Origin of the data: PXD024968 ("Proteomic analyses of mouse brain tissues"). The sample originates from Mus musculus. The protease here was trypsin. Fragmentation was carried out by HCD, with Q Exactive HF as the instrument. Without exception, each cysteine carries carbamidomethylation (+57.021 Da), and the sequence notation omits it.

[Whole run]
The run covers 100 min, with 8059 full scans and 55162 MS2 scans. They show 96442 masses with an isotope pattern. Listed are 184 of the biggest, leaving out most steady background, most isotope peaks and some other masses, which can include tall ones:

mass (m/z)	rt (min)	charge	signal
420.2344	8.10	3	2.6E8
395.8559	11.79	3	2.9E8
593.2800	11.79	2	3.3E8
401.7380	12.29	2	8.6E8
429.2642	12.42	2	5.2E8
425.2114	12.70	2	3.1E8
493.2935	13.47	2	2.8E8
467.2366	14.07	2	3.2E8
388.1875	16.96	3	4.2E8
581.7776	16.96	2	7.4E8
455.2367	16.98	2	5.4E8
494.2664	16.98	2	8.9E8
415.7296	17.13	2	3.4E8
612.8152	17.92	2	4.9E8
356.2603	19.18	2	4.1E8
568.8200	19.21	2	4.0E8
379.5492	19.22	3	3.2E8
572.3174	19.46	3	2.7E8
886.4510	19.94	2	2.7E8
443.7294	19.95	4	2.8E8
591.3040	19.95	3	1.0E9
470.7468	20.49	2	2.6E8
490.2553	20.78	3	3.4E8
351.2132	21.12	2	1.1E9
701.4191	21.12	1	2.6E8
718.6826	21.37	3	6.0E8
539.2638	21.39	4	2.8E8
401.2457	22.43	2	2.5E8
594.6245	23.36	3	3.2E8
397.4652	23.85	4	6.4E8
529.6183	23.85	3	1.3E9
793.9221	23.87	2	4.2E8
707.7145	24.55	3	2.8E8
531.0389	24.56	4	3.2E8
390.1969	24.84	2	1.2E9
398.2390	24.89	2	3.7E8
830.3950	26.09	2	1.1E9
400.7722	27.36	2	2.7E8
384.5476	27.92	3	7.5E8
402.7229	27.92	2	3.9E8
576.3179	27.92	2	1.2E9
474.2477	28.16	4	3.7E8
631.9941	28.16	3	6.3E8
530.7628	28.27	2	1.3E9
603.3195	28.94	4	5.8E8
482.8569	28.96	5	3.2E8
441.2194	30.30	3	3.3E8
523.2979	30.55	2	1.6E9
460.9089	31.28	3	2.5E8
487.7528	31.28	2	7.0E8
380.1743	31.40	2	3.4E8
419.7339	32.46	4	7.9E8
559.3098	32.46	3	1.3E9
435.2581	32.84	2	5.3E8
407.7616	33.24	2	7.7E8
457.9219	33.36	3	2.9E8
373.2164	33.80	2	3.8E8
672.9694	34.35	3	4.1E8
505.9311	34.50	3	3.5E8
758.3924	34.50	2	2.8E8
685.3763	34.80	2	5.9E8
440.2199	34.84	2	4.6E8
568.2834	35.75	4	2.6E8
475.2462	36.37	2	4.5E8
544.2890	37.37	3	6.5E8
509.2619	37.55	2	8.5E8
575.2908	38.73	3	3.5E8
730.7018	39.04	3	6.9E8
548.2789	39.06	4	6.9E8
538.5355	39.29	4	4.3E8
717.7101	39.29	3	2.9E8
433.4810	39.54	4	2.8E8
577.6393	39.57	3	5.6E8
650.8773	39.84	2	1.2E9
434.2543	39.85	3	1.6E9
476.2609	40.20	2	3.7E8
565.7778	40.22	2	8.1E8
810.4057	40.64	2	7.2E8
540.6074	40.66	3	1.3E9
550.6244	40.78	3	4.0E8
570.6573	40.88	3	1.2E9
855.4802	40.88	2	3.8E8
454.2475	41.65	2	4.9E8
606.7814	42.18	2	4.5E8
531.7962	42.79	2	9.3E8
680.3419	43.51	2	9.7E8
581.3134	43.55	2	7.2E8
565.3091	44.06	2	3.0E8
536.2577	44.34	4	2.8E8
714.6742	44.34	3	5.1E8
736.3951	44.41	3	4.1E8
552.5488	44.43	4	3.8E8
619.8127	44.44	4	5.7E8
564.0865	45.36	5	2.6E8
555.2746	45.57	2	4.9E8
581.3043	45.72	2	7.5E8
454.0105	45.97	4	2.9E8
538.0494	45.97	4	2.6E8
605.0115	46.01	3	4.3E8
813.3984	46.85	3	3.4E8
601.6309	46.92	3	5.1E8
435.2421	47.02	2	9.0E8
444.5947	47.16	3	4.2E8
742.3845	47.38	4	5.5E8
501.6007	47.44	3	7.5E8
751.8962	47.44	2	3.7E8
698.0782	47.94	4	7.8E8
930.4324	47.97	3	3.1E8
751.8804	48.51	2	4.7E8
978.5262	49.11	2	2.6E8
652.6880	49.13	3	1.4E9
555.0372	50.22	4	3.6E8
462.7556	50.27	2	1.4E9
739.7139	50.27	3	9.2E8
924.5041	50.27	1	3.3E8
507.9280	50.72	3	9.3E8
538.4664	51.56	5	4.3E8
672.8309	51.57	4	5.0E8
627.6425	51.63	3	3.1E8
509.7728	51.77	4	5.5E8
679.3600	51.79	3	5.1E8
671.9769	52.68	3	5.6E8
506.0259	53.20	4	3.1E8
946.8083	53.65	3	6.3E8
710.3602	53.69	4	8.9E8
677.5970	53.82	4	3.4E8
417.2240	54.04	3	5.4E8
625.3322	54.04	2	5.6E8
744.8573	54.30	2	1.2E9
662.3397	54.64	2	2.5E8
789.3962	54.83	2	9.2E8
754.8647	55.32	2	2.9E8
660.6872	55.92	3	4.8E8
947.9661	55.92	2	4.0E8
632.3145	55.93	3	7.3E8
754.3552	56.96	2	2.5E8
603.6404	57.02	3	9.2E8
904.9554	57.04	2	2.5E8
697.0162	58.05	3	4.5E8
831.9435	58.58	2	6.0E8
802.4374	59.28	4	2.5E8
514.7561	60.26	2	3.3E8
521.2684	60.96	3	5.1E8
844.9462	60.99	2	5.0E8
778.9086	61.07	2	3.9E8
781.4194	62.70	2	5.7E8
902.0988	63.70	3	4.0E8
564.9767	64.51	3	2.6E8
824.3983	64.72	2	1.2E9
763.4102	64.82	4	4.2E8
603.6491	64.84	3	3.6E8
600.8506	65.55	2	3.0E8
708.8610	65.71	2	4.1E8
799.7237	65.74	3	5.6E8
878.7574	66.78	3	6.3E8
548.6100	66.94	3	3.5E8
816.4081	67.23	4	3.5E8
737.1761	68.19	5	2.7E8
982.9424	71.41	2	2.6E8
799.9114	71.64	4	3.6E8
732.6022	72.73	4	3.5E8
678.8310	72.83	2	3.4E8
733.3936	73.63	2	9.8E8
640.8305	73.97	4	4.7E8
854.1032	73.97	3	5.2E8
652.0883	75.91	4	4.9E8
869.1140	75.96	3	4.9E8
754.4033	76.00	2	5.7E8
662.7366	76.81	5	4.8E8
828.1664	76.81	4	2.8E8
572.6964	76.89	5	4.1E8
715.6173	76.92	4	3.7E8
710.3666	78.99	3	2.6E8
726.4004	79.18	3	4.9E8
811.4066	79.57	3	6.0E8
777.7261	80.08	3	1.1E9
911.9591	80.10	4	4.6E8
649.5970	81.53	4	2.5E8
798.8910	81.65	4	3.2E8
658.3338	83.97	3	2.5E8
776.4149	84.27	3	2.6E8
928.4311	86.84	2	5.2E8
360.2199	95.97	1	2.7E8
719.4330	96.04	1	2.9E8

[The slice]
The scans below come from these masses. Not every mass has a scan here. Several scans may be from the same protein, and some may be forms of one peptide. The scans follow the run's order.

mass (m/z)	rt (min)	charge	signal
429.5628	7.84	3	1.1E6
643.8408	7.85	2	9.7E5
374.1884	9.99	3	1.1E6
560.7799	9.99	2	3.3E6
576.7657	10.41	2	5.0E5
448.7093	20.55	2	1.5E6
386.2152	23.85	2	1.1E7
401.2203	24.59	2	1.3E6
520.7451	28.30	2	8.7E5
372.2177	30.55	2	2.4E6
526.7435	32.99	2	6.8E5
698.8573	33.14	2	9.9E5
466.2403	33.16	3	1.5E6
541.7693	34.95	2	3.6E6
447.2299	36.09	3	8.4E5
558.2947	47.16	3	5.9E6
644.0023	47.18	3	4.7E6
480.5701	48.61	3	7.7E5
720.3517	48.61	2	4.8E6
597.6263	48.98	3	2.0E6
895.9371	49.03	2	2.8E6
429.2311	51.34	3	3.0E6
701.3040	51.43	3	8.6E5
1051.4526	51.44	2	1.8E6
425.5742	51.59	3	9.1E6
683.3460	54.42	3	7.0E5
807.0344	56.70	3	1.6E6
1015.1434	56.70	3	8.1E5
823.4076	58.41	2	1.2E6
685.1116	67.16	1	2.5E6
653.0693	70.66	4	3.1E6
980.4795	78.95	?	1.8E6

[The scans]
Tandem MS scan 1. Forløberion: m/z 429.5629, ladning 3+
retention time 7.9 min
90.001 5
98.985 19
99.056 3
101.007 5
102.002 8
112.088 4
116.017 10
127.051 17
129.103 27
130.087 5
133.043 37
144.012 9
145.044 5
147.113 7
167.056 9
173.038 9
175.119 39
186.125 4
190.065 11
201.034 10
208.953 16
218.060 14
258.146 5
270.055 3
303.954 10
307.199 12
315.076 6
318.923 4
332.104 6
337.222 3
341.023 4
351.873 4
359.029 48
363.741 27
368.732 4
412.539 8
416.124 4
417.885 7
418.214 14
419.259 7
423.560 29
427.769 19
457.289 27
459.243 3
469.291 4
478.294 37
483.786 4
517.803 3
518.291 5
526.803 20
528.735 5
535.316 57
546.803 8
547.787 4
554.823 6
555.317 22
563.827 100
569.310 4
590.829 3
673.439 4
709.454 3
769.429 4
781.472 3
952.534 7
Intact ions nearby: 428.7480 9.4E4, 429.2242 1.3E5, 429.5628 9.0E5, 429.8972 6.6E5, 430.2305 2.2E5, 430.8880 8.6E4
Interpreted peaks: 112.088 is R-NH3 immonium, 133.043 is a1, 175.119 is y1, 186.125 is GK internal, 190.065 is a2, 218.060 is b2, 307.199 is y5++, 315.076 is b3-NH3, 332.104 is b3, 363.741 is y6++, 416.124 is b4-NH3, 419.259 is y7-NH3++, 423.560 is parent-H2O+++, 427.769 is y7++, 457.289 is y4, 469.291 is y8-H2O++, 478.294 is y8++, 526.803 is y9-NH3++, 535.316 is y9++, 554.823 is y10-H2O++, 555.317 is y10-NH3++, 563.827 is y10++, 709.454 is y6-NH3
Putative peptide: CGNTQLRPGKR (0.99)
Protein: Obscurin (Obscn, A2AAJ9)

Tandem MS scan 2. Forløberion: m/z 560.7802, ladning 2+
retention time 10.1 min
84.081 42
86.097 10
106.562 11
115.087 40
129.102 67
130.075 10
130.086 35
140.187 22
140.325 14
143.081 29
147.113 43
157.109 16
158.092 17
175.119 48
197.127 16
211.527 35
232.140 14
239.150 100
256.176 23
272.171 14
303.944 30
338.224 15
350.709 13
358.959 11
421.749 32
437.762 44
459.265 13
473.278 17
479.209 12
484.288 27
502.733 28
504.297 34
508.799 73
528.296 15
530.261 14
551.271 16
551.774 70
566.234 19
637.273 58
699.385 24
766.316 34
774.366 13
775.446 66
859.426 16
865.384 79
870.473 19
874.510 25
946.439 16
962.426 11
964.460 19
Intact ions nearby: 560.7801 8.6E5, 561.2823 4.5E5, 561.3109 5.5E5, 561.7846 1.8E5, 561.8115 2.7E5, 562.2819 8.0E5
Interpreted peaks: 157.109 is y1-H2O, 158.092 is y1-NH3, 175.119 is y1, 239.150 is b2-NH3, 256.176 is b2, 338.224 is b3-NH3, 479.209 is y4, 484.288 is b4, 502.733 is y9-NH3++, 551.774 is parent-H2O++, 566.234 is y5, 637.273 is y6, 699.385 is b7, 766.316 is y7, 865.384 is y8, 946.439 is b9
Putative peptide: VRVEASGCSR (0.99)
Protein: Obscurin (Obscn, A2AAJ9)

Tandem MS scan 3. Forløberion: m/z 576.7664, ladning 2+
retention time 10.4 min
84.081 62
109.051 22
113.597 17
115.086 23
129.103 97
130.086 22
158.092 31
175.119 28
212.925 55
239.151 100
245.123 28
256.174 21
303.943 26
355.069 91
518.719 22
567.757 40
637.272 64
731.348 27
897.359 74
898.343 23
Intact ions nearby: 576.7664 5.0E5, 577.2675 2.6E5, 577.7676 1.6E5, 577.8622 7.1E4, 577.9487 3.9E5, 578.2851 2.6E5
Interpreted peaks: 158.092 is y1-NH3, 175.119 is y1, 239.151 is b2-NH3, 245.123 is y2-NH3, 256.174 is b2, 518.719 is y9-NH3++, 567.757 is parent-H2O++, 637.272 is y6, 731.348 is b7, 897.359 is y8
Putative peptide: VRMEASGCSR (0.90)
Protein: Obscurin (Obscn, A2AAJ9)

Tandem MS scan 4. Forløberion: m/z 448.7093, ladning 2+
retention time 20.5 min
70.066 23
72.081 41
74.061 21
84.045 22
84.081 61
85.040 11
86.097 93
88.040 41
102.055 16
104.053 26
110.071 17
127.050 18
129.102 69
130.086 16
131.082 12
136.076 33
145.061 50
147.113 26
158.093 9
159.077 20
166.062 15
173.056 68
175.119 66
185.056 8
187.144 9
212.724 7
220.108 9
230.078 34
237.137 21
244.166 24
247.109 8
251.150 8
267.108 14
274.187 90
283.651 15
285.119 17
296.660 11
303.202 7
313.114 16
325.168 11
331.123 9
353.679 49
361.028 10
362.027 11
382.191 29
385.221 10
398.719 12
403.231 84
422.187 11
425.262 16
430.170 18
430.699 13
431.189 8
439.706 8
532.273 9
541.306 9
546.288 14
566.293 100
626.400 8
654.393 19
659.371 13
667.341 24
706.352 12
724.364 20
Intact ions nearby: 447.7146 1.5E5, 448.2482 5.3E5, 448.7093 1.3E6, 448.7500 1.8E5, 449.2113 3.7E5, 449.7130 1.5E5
Interpreted peaks: 72.081 is V immonium, 74.061 is T immonium, 84.045 is E-H2O immonium, 88.040 is a1, 102.055 is E immonium, 131.082 is GT-CO internal, 136.076 is Y immonium, 145.061 is a2, 158.093 is y1-NH3, 159.077 is GT internal, 173.056 is b2, 175.119 is y1, 230.078 is b3, 274.187 is y2, 283.651 is y4++, 313.114 is b4-H2O, 325.168 is y5-H2O++, 331.123 is b4, 353.679 is y6-H2O++, 382.191 is y7-H2O++, 385.221 is y3-H2O, 403.231 is y3, 439.706 is parent-H2O++, 566.293 is y4, 667.341 is y5, 706.352 is y6-H2O, 724.364 is y6
Putative peptide: DGGTYEVR (0.99)
Protein: Obscurin (Obscn, A2AAJ9)

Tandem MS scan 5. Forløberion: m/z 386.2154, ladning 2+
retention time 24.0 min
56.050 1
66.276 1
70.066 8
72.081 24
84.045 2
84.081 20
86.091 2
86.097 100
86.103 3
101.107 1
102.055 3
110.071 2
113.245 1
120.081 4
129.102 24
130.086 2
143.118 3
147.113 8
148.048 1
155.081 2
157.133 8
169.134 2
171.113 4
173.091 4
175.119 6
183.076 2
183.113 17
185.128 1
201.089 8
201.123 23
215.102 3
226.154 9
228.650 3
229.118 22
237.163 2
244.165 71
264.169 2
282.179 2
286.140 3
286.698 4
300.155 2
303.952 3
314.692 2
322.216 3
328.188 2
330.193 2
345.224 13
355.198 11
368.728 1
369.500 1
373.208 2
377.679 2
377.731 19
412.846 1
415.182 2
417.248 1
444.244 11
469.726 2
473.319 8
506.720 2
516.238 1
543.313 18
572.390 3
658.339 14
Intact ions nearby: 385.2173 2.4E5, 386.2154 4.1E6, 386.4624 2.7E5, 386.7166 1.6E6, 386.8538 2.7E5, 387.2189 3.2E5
Interpreted peaks: 70.066 is P immonium, 72.081 is V immonium, 84.045 is E-H2O immonium, 84.081 is K-NH3 immonium, 86.097 is L/I immonium, 101.107 is K immonium, 102.055 is E immonium, 129.102 is y1-H2O, 130.086 is y1-NH3, 143.118 is VA-CO internal, 147.113 is y1, 171.113 is VA internal, 173.091 is AE-CO internal, 183.076 is AE-H2O internal, 201.089 is AE internal, 201.123 is a2, 215.102 is DV internal, 226.154 is y2-H2O, 229.118 is b2, 244.165 is y2, 286.140 is DVA internal, 300.155 is VAE internal, 328.188 is b3, 355.198 is y3-H2O, 373.208 is y3, 415.182 is DVAE internal, 444.244 is y4, 543.313 is y5, 658.339 is y6
Putative peptide: LDVAEPK (0.99)
Protein: Obscurin (Obscn, A2AAJ9)

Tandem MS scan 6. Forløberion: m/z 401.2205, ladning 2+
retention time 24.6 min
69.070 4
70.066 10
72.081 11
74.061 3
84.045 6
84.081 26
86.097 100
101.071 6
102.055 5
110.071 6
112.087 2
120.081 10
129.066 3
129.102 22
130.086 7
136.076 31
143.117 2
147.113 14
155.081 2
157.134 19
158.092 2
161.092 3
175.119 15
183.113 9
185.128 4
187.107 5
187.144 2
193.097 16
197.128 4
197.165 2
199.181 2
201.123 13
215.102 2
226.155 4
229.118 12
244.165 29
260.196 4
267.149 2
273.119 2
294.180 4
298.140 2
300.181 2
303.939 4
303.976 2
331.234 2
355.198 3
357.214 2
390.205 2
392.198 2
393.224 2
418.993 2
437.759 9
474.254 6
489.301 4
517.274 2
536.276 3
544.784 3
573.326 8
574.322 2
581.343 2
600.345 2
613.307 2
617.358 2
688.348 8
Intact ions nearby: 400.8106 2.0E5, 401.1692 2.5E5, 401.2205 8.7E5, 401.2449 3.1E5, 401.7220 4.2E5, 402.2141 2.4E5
Interpreted peaks: 70.066 is P immonium, 72.081 is V immonium, 74.061 is T immonium, 84.045 is E-H2O immonium, 84.081 is K-NH3 immonium, 86.097 is L/I immonium, 102.055 is E immonium, 129.102 is y1-H2O, 130.086 is y1-NH3, 147.113 is y1, 187.107 is DV-CO internal, 201.123 is a2, 215.102 is DV internal, 226.155 is y2-H2O, 229.118 is b2, 244.165 is y2, 355.198 is y3-H2O, 474.254 is y4, 573.326 is y5, 688.348 is y6
Putative peptide: LDVTEPK (0.99)
Protein: Obscurin (Obscn, A2AAJ9)

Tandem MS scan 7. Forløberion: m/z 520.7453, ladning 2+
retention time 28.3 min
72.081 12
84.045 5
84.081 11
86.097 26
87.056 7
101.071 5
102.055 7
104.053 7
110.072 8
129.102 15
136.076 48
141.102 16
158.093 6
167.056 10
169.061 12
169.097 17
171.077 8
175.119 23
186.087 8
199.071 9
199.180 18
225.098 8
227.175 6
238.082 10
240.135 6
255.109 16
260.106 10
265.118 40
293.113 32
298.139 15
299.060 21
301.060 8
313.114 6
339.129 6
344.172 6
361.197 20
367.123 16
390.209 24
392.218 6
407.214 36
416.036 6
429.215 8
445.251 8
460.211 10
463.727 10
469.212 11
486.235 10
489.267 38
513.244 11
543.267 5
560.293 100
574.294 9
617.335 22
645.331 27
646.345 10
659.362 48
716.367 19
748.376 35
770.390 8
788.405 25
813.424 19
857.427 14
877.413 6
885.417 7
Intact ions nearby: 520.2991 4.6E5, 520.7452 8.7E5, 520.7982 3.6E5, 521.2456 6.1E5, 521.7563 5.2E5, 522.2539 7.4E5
Interpreted peaks: 72.081 is V immonium, 84.045 is E-H2O immonium, 101.071 is Q immonium, 102.055 is E immonium, 104.053 is M immonium, 136.076 is Y immonium, 158.093 is y1-NH3, 175.119 is y1, 265.118 is a2, 293.113 is b2, 390.209 is y4, 617.335 is y6, 748.376 is y7, 877.413 is y8
Putative peptide: YEMQVSAGR (0.99)
Protein: Obscurin (Obscn, A2AAJ9)
Likely interfering peptide: LLPAAEAQAR, charge 2, m/z 520.30; its peaks: 227.175 is b2, 445.251 is y4, 574.294 is y5, 645.331 is y6, 716.367 is y7, 813.424 is y8

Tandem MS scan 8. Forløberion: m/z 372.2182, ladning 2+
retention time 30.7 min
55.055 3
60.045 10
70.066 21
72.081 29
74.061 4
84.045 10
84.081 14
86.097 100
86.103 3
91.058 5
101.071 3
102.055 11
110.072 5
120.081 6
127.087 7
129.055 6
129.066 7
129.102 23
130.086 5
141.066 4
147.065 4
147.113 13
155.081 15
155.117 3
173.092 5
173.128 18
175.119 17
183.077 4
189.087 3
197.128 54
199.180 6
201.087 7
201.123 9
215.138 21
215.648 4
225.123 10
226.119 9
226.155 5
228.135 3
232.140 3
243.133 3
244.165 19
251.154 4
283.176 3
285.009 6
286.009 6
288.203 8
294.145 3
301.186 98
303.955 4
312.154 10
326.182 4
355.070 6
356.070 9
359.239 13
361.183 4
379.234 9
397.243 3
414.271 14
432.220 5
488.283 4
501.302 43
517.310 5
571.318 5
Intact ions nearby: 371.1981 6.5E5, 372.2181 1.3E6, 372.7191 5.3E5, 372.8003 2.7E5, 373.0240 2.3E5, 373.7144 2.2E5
Interpreted peaks: 60.045 is S immonium, 70.066 is P immonium, 84.045 is E-H2O immonium, 84.081 is K-NH3 immonium, 86.097 is L/I immonium, 102.055 is a1, 127.087 is GP-CO internal, 129.102 is y1-H2O, 130.086 is y1-NH3, 147.113 is y1, 155.081 is GP internal, 173.128 is LS-CO internal, 201.123 is LS internal, 215.138 is a2, 225.123 is b2-H2O, 226.155 is y2-H2O, 243.133 is b2, 244.165 is y2, 251.154 is y5++, 283.176 is y3-H2O, 301.186 is y3, 312.154 is b3-H2O, 397.243 is y4-NH3, 414.271 is y4, 501.302 is y5
Putative peptide: ELSLGPK (0.99)
Protein: Obscurin (Obscn, A2AAJ9)

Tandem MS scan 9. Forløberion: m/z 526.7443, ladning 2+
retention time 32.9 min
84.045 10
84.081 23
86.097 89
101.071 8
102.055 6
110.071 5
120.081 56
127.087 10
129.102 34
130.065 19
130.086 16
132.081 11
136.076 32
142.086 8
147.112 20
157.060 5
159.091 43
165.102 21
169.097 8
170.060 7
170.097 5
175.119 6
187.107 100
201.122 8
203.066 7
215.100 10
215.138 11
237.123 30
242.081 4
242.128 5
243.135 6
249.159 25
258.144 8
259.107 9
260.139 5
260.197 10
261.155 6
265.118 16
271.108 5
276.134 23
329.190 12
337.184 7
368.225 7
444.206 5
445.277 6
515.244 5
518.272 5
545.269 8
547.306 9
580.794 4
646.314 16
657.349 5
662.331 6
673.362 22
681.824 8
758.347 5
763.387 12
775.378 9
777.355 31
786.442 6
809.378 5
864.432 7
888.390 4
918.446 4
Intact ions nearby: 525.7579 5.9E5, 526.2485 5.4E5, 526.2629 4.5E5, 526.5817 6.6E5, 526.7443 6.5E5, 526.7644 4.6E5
Interpreted peaks: 84.045 is E-H2O immonium, 101.071 is Q immonium, 102.055 is E immonium, 120.081 is F immonium, 175.119 is y1, 259.107 is b2-NH3, 276.134 is b2, 329.190 is y3, 444.206 is y8-H2O++, 545.269 is y5, 646.314 is y6, 777.355 is y7, 888.390 is y8-NH3
Putative peptide: FQMTSEGPR (0.99)
Protein: Obscurin (Obscn, A2AAJ9)

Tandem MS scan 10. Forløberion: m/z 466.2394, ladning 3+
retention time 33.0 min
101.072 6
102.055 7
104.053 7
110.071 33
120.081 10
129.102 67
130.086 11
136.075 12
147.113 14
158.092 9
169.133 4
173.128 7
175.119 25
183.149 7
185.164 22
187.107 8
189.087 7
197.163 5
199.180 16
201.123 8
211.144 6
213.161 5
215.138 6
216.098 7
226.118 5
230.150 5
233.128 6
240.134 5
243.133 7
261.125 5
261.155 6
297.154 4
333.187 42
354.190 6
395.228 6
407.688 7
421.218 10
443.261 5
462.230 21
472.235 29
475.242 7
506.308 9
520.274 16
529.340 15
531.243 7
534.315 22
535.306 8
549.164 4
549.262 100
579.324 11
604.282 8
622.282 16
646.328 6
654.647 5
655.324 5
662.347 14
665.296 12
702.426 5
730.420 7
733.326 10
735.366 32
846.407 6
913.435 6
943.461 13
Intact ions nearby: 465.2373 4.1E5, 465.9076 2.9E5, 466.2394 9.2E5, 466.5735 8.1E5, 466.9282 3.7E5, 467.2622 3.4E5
Interpreted peaks: 101.072 is Q immonium, 102.055 is E immonium, 136.075 is Y immonium, 158.092 is y1-NH3, 175.119 is y1, 216.098 is b2, 333.187 is y3, 462.230 is y4, 520.274 is KYDL internal, 549.262 is y5, 622.282 is b5, 646.328 is y11-H2O++, 662.347 is y6, 735.366 is b6
Putative peptide: SQKYDLLSEGTR (0.99)
Protein: Obscurin (Obscn, A2AAJ9)

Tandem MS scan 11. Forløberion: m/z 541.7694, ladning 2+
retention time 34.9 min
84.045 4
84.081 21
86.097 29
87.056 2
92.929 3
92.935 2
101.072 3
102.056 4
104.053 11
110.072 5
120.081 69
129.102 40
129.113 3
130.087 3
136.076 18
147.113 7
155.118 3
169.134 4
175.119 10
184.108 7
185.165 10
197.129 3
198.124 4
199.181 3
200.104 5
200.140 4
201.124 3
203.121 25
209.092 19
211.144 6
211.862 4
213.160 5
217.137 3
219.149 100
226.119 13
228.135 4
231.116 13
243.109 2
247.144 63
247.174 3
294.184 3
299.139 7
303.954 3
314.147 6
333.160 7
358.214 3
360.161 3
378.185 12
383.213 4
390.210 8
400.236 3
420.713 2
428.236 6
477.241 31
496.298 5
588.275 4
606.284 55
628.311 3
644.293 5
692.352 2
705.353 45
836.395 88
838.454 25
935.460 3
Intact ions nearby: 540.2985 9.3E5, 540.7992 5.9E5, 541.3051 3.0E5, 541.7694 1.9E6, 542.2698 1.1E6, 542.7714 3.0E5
Interpreted peaks: 84.045 is E-H2O immonium, 102.056 is E immonium, 104.053 is M immonium, 120.081 is F immonium, 129.113 is R immonium, 175.119 is y1, 203.121 is VM-CO internal, 219.149 is a2, 231.116 is VM internal, 247.144 is b2, 360.161 is MVE internal, 378.185 is b3, 390.210 is y4, 477.241 is y5, 705.353 is y7, 836.395 is y8, 935.460 is y9
Putative peptide: FVMVESGASR (0.99)
Protein: Obscurin (Obscn, A2AAJ9)

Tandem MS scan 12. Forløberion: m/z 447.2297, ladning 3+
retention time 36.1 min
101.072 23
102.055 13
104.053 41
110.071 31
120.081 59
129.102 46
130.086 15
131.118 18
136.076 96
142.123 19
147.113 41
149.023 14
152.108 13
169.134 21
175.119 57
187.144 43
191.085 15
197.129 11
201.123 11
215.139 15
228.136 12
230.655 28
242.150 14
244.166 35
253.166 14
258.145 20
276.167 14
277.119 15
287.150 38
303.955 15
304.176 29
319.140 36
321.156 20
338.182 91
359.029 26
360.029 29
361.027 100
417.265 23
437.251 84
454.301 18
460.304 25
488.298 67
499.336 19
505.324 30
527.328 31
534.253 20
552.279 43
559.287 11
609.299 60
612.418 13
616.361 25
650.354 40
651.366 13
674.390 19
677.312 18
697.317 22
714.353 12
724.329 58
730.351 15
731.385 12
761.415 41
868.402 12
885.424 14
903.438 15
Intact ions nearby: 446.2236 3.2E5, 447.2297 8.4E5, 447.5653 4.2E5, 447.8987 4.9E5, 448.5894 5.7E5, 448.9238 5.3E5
Interpreted peaks: 101.072 is Q immonium, 120.081 is F immonium, 136.076 is Y immonium, 175.119 is y1, 287.150 is b2-NH3, 304.176 is b2, 321.156 is y2-NH3, 338.182 is y2, 417.265 is b3, 437.251 is y3, 460.304 is a4, 488.298 is b4, 552.279 is y4, 609.299 is y5, 616.361 is b5, 714.353 is b6-NH3, 724.329 is y6, 731.385 is b6, 885.424 is b8-H2O, 903.438 is b8
Putative peptide: FRLAQDGDVYR (0.99)
Protein: Obscurin (Obscn, A2AAJ9)

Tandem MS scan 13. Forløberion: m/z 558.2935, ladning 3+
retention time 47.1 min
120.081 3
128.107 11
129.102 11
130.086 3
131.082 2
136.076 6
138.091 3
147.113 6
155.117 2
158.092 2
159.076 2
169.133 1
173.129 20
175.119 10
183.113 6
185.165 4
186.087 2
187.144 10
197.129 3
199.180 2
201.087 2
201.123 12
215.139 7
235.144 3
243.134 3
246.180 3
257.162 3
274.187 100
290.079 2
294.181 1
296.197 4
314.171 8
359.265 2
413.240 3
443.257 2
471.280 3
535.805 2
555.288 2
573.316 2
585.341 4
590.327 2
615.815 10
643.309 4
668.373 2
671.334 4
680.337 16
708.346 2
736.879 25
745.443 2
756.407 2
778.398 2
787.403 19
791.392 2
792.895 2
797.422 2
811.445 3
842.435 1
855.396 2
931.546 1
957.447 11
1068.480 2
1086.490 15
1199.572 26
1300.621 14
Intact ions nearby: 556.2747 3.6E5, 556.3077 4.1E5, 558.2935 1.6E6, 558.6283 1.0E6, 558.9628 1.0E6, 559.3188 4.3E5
Interpreted peaks: 158.092 is y1-NH3, 169.133 is PV-CO internal, 173.129 is a2, 175.119 is y1, 183.113 is b2-H2O, 187.144 is TL-CO internal, 197.129 is PV internal, 201.123 is b2, 215.139 is TL internal, 243.134 is LE internal, 257.162 is y2-NH3, 274.187 is y2, 290.079 is EC internal, 296.197 is b3-H2O, 314.171 is VDV internal, 471.280 is y8++, 535.805 is y9++, 615.815 is y10++, 671.334 is y11-H2O++, 680.337 is y11++, 736.879 is y12++, 778.398 is y13-H2O++, 787.403 is y13++, 811.445 is y7-NH3
Putative peptide: VTLECELSRPVDVR (0.99)
Protein: Obscurin (Obscn, A2AAJ9)

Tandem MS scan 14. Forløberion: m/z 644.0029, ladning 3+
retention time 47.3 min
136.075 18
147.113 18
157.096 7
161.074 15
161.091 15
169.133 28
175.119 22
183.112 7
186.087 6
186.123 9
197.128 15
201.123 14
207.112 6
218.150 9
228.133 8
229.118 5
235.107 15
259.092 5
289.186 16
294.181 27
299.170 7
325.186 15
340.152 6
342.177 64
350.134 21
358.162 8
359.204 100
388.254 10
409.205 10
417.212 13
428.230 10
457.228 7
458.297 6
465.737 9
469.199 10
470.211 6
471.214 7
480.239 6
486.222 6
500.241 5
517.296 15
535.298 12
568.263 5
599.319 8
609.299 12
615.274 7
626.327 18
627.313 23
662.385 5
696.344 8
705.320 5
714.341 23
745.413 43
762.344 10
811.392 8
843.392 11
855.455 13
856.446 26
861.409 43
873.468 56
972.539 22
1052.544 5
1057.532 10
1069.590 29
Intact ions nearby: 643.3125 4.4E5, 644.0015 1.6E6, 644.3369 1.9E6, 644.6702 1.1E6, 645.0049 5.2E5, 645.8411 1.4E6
Interpreted peaks: 147.113 is y1, 157.096 is b2, 169.133 is PV-CO internal, 186.087 is GQ internal, 186.123 is GK internal, 197.128 is PV internal, 201.123 is y2-NH3, 218.150 is y2, 228.133 is VQ internal, 229.118 is VE internal, 259.092 is EE internal, 289.186 is y3, 325.186 is PVQ internal, 340.152 is VEE-H2O internal, 358.162 is VEE internal, 388.254 is y4, 428.230 is y8-H2O++, 457.228 is VEEV internal, 486.222 is QVEE internal, 517.296 is y5, 535.298 is y10++, 599.319 is b6, 714.341 is b7, 745.413 is y7, 843.392 is b8-H2O, 855.455 is y8-H2O, 856.446 is y8-NH3, 861.409 is b8, 873.468 is y8, 972.539 is y9, 1057.532 is b10, 1069.590 is y10
Putative peptide: VGKEGQDFPVQVEEVAAK (0.99)
Protein: Obscurin (Obscn, A2AAJ9)

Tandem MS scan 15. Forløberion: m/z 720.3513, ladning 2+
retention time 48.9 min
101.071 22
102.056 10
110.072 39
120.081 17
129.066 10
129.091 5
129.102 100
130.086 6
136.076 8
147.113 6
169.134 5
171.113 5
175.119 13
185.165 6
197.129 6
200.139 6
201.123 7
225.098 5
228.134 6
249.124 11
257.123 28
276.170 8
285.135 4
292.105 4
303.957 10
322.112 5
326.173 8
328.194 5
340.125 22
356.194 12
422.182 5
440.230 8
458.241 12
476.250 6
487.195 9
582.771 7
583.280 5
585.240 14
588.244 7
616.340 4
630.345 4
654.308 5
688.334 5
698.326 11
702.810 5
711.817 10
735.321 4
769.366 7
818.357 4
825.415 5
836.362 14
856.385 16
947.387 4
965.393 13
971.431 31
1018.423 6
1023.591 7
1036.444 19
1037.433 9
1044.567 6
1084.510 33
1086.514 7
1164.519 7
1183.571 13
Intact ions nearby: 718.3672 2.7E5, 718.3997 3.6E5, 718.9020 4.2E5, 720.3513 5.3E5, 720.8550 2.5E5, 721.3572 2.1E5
Interpreted peaks: 101.071 is a2, 129.066 is b2, 136.076 is Y immonium, 175.119 is y1, 257.123 is b3, 356.194 is b4, 422.182 is y3, 583.280 is y10-H2O++, 585.240 is y4, 654.308 is b7-NH3, 698.326 is y5, 769.366 is y6, 856.385 is y7, 971.431 is y8, 1084.510 is y9, 1183.571 is y10
Putative peptide: GAQVLDSAIYSCR (0.99)
Protein: Obscurin (Obscn, A2AAJ9)

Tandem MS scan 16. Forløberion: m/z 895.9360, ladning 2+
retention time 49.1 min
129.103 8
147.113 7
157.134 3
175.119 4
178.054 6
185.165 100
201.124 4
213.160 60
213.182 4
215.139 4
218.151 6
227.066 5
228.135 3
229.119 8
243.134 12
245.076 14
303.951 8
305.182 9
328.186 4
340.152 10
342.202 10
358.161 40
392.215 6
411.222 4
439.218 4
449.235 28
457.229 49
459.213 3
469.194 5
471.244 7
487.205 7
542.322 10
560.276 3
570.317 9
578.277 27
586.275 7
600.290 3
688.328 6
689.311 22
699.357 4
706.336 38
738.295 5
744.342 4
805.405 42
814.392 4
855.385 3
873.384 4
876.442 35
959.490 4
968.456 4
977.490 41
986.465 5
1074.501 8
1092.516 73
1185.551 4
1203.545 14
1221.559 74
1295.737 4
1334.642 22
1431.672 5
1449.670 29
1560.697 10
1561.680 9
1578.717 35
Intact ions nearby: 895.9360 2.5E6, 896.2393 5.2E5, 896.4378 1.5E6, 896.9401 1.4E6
Interpreted peaks: 129.103 is y1-H2O, 147.113 is y1, 185.165 is a2, 201.124 is y2-NH3, 213.160 is b2, 215.139 is IE-CO internal, 218.151 is y2, 227.066 is ED-H2O internal, 228.135 is VQ internal, 229.119 is DL internal, 243.134 is IE internal, 245.076 is ED internal, 305.182 is y3, 340.152 is IED-H2O internal, 342.202 is b3, 358.161 is IED internal, 392.215 is y4, 439.218 is b4-H2O, 449.235 is y5, 457.229 is b4, 471.244 is IEDL internal, 487.205 is EDLE internal, 542.322 is a5, 570.317 is b5, 578.277 is y6, 688.328 is y7-H2O, 689.311 is y7-NH3, 699.357 is b6, 706.336 is y7, 805.405 is y8, 876.442 is y9, 968.456 is b9-H2O, 977.490 is y10, 986.465 is b9, 1074.501 is y11-H2O, 1092.516 is y11, 1203.545 is y12-H2O, 1221.559 is y12, 1334.642 is y13, 1431.672 is y14-H2O, 1449.670 is y14, 1560.697 is y15-H2O, 1561.680 is y15-NH3, 1578.717 is y15
Putative peptide: VIEDLEDTAVQEGSSAK (0.99)
Protein: Obscurin (Obscn, A2AAJ9)

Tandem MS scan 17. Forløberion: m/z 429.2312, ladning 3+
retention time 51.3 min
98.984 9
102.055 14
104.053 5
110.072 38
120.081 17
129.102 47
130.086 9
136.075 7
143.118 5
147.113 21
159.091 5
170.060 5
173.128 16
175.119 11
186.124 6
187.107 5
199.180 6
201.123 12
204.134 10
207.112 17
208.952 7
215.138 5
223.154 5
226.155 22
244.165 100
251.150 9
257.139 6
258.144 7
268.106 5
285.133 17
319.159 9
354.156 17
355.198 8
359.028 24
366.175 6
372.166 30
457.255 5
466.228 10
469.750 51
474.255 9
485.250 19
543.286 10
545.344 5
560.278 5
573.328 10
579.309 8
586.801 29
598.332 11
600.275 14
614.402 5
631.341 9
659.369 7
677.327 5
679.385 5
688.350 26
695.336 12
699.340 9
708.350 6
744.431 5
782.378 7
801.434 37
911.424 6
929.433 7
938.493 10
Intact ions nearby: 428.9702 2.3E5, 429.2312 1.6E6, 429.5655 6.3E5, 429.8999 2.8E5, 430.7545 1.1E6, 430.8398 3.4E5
Relative to scan 6, this peptide measures about 484.25 Da heavier. The peaks in common include scan 6's y1, y2, y4, y5 and y6.
Interpreted peaks: 102.055 is E immonium, 110.072 is H immonium, 120.081 is F immonium, 129.102 is y1-H2O, 130.086 is y1-NH3, 147.113 is y1, 173.128 is a2, 187.107 is y3++, 201.123 is b2, 223.154 is HL-CO internal, 226.155 is y2-H2O, 244.165 is y2, 251.150 is HL internal, 257.139 is FH-CO internal, 285.133 is FH internal, 354.156 is SFH-H2O internal, 355.198 is y3-H2O, 366.175 is HLD internal, 372.166 is SFH internal, 457.255 is a4, 469.750 is y8++, 474.255 is y4, 485.250 is b4, 543.286 is y9++, 573.328 is y5, 586.801 is y10++, 598.332 is b5, 688.350 is y6, 801.434 is y7, 938.493 is y8
Putative peptide: LSFHLDVTEPK (0.99)
Protein: Obscurin (Obscn, A2AAJ9)

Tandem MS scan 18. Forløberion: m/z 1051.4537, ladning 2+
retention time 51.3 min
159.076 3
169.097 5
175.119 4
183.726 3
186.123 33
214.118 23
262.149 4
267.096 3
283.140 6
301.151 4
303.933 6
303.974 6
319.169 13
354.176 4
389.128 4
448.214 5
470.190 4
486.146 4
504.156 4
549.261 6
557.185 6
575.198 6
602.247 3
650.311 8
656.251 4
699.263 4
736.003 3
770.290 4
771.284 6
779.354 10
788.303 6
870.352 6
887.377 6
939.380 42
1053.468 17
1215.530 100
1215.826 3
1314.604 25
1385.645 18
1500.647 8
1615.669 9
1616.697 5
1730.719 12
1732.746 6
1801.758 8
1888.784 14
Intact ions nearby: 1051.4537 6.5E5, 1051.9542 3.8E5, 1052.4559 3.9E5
Interpreted peaks: 159.076 is SA internal, 175.119 is y1, 186.123 is a2, 214.118 is b2, 262.149 is y2, 283.140 is b3-H2O, 301.151 is b3, 319.169 is y3, 354.176 is b4-H2O, 389.128 is SADD internal, 448.214 is y4, 470.190 is b5-NH3, 549.261 is y5, 602.247 is b6, 650.311 is y6, 699.263 is b7-H2O, 770.290 is b8-H2O, 771.284 is b8-NH3, 779.354 is y7, 788.303 is b8, 870.352 is b9-NH3, 887.377 is b9, 939.380 is y8, 1215.530 is y10, 1314.604 is y11, 1385.645 is y12, 1500.647 is y13, 1615.669 is y14, 1730.719 is y15, 1801.758 is y16, 1888.784 is y17
Putative peptide: NVSADDDAVYICETTEGSR (0.99)
Protein: Obscurin (Obscn, A2AAJ9)

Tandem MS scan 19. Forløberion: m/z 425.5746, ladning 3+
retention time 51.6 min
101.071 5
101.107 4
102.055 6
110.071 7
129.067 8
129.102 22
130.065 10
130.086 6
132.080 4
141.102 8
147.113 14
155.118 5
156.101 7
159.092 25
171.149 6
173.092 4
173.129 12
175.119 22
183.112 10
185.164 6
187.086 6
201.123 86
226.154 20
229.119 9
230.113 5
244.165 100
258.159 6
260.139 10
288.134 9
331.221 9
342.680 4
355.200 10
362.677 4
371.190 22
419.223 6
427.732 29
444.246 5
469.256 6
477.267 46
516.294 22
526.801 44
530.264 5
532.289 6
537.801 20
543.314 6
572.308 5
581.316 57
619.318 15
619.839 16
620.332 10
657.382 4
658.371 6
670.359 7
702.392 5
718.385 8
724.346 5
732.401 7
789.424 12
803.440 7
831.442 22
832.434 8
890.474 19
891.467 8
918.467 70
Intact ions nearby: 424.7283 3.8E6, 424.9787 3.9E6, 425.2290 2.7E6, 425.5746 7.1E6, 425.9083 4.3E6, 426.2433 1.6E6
Against scan 5, the neutral mass is about 503.29 Da heavier. Shared peaks include scan 5's y1, y2, y4 and y5. Moved by the same mass: that scan's b2 to 732.401 (b6 here).
Interpreted peaks: 101.107 is K immonium, 102.055 is E immonium, 129.102 is y1-H2O, 130.086 is y1-NH3, 147.113 is y1, 173.129 is a2, 183.112 is b2-H2O, 201.123 is b2, 226.154 is y2-H2O, 244.165 is y2, 355.200 is y3-H2O, 444.246 is y4, 532.289 is FRLD internal, 537.801 is y9++, 543.314 is y5, 572.308 is y10-H2O++, 581.316 is y10++, 732.401 is b6
Putative peptide: LSFRLDVAEPK (0.99)
Protein: Obscurin (Obscn, A2AAJ9)

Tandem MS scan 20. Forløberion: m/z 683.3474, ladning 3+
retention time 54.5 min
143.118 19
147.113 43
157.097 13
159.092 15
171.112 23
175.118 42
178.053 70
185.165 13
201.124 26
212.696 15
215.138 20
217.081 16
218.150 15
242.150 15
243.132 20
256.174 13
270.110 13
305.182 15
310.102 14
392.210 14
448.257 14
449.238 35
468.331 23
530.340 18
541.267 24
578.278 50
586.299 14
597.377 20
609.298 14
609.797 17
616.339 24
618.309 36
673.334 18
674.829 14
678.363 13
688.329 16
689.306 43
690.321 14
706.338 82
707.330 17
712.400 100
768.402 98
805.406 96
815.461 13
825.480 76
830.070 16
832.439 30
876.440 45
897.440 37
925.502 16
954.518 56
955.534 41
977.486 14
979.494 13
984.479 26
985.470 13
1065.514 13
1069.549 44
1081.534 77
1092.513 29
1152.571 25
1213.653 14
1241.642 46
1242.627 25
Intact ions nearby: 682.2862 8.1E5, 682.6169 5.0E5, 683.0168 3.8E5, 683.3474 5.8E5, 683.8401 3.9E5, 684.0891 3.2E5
Interpreted peaks: 143.118 is AV-CO internal, 147.113 is y1, 171.112 is AV internal, 201.124 is y2-NH3, 215.138 is IE-CO internal, 217.081 is DT internal, 218.150 is y2, 243.132 is IE internal, 256.174 is b2, 305.182 is y3, 392.210 is y4, 449.238 is y5, 468.331 is b4, 578.278 is y6, 597.377 is b5, 688.329 is y7-H2O, 689.306 is y7-NH3, 706.338 is y7, 712.400 is b6, 805.406 is y8, 825.480 is b7, 876.440 is y9, 954.518 is b8, 977.486 is y10, 1069.549 is b9, 1092.513 is y11, 1152.571 is b10-H2O, 1241.642 is b11
Putative peptide: VRVIEDLEDTAVQEGSSAK at M+2 (0.90)
Protein: Obscurin (Obscn, A2AAJ9)

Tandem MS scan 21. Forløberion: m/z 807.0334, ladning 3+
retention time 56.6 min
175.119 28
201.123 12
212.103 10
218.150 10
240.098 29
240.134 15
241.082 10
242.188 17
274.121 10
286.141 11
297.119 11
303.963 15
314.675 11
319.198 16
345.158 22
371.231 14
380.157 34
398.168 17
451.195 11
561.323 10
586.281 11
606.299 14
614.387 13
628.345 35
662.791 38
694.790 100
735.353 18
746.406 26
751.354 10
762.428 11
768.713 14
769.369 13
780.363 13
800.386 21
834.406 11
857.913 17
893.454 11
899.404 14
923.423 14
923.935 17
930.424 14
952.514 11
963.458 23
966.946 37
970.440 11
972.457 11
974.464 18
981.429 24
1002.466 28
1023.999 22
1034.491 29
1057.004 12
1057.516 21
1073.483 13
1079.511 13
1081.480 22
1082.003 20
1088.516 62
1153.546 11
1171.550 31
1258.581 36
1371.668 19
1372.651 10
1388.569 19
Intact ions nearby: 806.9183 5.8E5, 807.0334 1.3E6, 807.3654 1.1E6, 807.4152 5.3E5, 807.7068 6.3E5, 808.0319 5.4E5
Interpreted peaks: 175.119 is y1, 240.098 is b2-H2O, 241.082 is b2-NH3, 286.141 is VEG internal, 297.119 is b3-H2O, 398.168 is b4-H2O, 586.281 is y10++, 606.299 is y5, 735.353 is y6, 800.386 is y14++, 834.406 is y7, 857.913 is y15++, 923.423 is y16++, 963.458 is y8, 966.946 is y17++, 970.440 is b19-H2O++, 1002.466 is y18++, 1034.491 is y9, 1081.480 is y20++, 1153.546 is y10-H2O, 1171.550 is y10, 1258.581 is y11, 1371.668 is y12
Putative peptide: EQGTASMDVELSHAEVEGSWTR (0.99)
Protein: Obscurin (Obscn, A2AAJ9)
Likely interfering peptide: IKEVTERAEDEEEINAELTAK, charge 3, m/z 806.41; its peaks: 218.150 is y2, 242.188 is b2, 319.198 is y3, 371.231 is b3, 561.323 is y5, 746.406 is y7

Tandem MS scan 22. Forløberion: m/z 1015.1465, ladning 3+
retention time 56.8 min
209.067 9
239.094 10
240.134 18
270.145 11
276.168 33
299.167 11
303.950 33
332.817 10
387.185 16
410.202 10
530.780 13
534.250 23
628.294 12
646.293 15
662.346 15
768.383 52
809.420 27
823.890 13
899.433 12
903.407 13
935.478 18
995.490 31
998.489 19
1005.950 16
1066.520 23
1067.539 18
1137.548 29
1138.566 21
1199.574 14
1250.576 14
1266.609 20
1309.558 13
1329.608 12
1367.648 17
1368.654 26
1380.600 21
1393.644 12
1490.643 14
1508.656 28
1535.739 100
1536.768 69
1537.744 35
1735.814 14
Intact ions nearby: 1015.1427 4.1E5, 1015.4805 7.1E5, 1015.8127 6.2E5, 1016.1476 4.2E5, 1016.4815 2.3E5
Interpreted peaks: 240.134 is b2-H2O, 270.145 is PAT internal, 276.168 is y2, 387.185 is b3, 534.250 is y4, 628.294 is b6-H2O, 646.293 is b6, 662.346 is y5, 768.383 is y13++, 809.420 is y6, 823.890 is y14-NH3++, 903.407 is b8-H2O, 995.490 is y7, 1066.520 is y8, 1137.548 is y9, 1199.574 is y20++, 1266.609 is y10, 1309.558 is b11, 1367.648 is y11, 1368.654 is y11 13C, 1380.600 is b12, 1393.644 is y24++, 1490.643 is b13-H2O, 1508.656 is b13, 1535.739 is y13
Putative peptide: EKESATFQCEVAQPATEAAWFKEETR (0.99)
Protein: Obscurin (Obscn, A2AAJ9)

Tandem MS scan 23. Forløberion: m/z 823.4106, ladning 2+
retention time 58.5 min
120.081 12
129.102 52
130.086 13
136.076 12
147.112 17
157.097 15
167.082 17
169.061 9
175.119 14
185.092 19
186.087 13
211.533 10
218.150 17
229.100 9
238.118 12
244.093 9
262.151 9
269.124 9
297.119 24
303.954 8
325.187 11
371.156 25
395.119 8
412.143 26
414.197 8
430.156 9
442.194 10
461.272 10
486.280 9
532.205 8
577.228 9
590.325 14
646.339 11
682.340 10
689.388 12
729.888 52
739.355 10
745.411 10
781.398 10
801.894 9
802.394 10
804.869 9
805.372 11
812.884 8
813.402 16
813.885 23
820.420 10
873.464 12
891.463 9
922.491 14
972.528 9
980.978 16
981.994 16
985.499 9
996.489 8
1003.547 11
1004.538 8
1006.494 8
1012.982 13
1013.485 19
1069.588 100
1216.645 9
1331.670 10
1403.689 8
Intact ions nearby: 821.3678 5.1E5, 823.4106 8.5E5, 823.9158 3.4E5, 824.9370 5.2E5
Relative to scan 14, this peptide measures about 284.18 Da lighter. Recurring here: scan 14's y1, y2, y7, y8, y9 and y10. Moved by the same mass: scan 14's b7 to 430.156 (b4 here), b8 to 577.228 (b5 here).
Interpreted peaks: 120.081 is F immonium, 129.102 is y1-H2O, 130.086 is y1-NH3, 147.112 is y1, 169.061 is b2-H2O, 218.150 is y2, 297.119 is b3-H2O, 325.187 is PVQ internal, 412.143 is b4-H2O, 430.156 is b4, 577.228 is b5, 646.339 is y6, 682.340 is PVQVEE internal, 745.411 is y7, 873.464 is y8, 972.528 is y9, 1069.588 is y10, 1216.645 is y11, 1331.670 is y12
Putative peptide: EGQDFPVQVEEVAAK (0.99)
Protein: Obscurin (Obscn, A2AAJ9)

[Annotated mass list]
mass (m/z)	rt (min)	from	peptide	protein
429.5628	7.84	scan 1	CGNTQLRPGKR	Obscn
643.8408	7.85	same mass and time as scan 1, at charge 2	CGNTQLRPGKR	Obscn
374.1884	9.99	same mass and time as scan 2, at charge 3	VRVEASGCSR	Obscn
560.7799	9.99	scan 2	VRVEASGCSR	Obscn
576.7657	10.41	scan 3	VRMEASGCSR	Obscn
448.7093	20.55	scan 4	DGGTYEVR	Obscn
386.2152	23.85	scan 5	LDVAEPK	Obscn
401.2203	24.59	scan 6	LDVTEPK	Obscn
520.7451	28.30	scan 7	YEMQVSAGR	Obscn
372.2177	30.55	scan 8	ELSLGPK	Obscn
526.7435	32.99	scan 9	FQMTSEGPR	Obscn
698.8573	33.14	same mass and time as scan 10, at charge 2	SQKYDLLSEGTR	Obscn
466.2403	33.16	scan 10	SQKYDLLSEGTR	Obscn
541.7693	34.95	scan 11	FVMVESGASR	Obscn
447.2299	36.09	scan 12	FRLAQDGDVYR	Obscn
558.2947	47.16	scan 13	VTLECELSRPVDVR	Obscn
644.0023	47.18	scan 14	VGKEGQDFPVQVEEVAAK	Obscn
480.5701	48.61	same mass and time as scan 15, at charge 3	GAQVLDSAIYSCR	Obscn
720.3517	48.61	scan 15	GAQVLDSAIYSCR	Obscn
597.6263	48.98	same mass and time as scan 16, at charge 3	VIEDLEDTAVQEGSSAK	Obscn
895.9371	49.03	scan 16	VIEDLEDTAVQEGSSAK	Obscn
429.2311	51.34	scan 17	LSFHLDVTEPK	Obscn
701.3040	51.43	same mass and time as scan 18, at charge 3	NVSADDDAVYICETTEGSR	Obscn
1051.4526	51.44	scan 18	NVSADDDAVYICETTEGSR	Obscn
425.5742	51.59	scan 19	LSFRLDVAEPK	Obscn
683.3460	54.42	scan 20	VRVIEDLEDTAVQEGSSAK at M+2	Obscn
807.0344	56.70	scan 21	EQGTASMDVELSHAEVEGSWTR	Obscn
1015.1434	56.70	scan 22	EKESATFQCEVAQPATEAAWFKEETR	Obscn
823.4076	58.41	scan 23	EGQDFPVQVEEVAAK	Obscn
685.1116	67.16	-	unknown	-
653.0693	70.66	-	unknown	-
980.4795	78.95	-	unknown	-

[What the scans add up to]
- Scans 1, 2, 3, 4, 5, 6, 7, 8, 9, 10, 11, 12, 13, 14, 15, 16, 17, 18, 19, 20, 21, 22 and 23: 23 peptides of Obscurin (Obscn, A2AAJ9). These scans cover residues 55-65, 177-184, 344-369, 391-409, 743-758, 909-918, 942-952, 1130-1136, 1310-1320, 1461-1470, 2213-2243, 2276-2295, 2377-2386, 2523-2544, 2616-2629, 3301-3312 and 3437-3455 of its 8886 residues.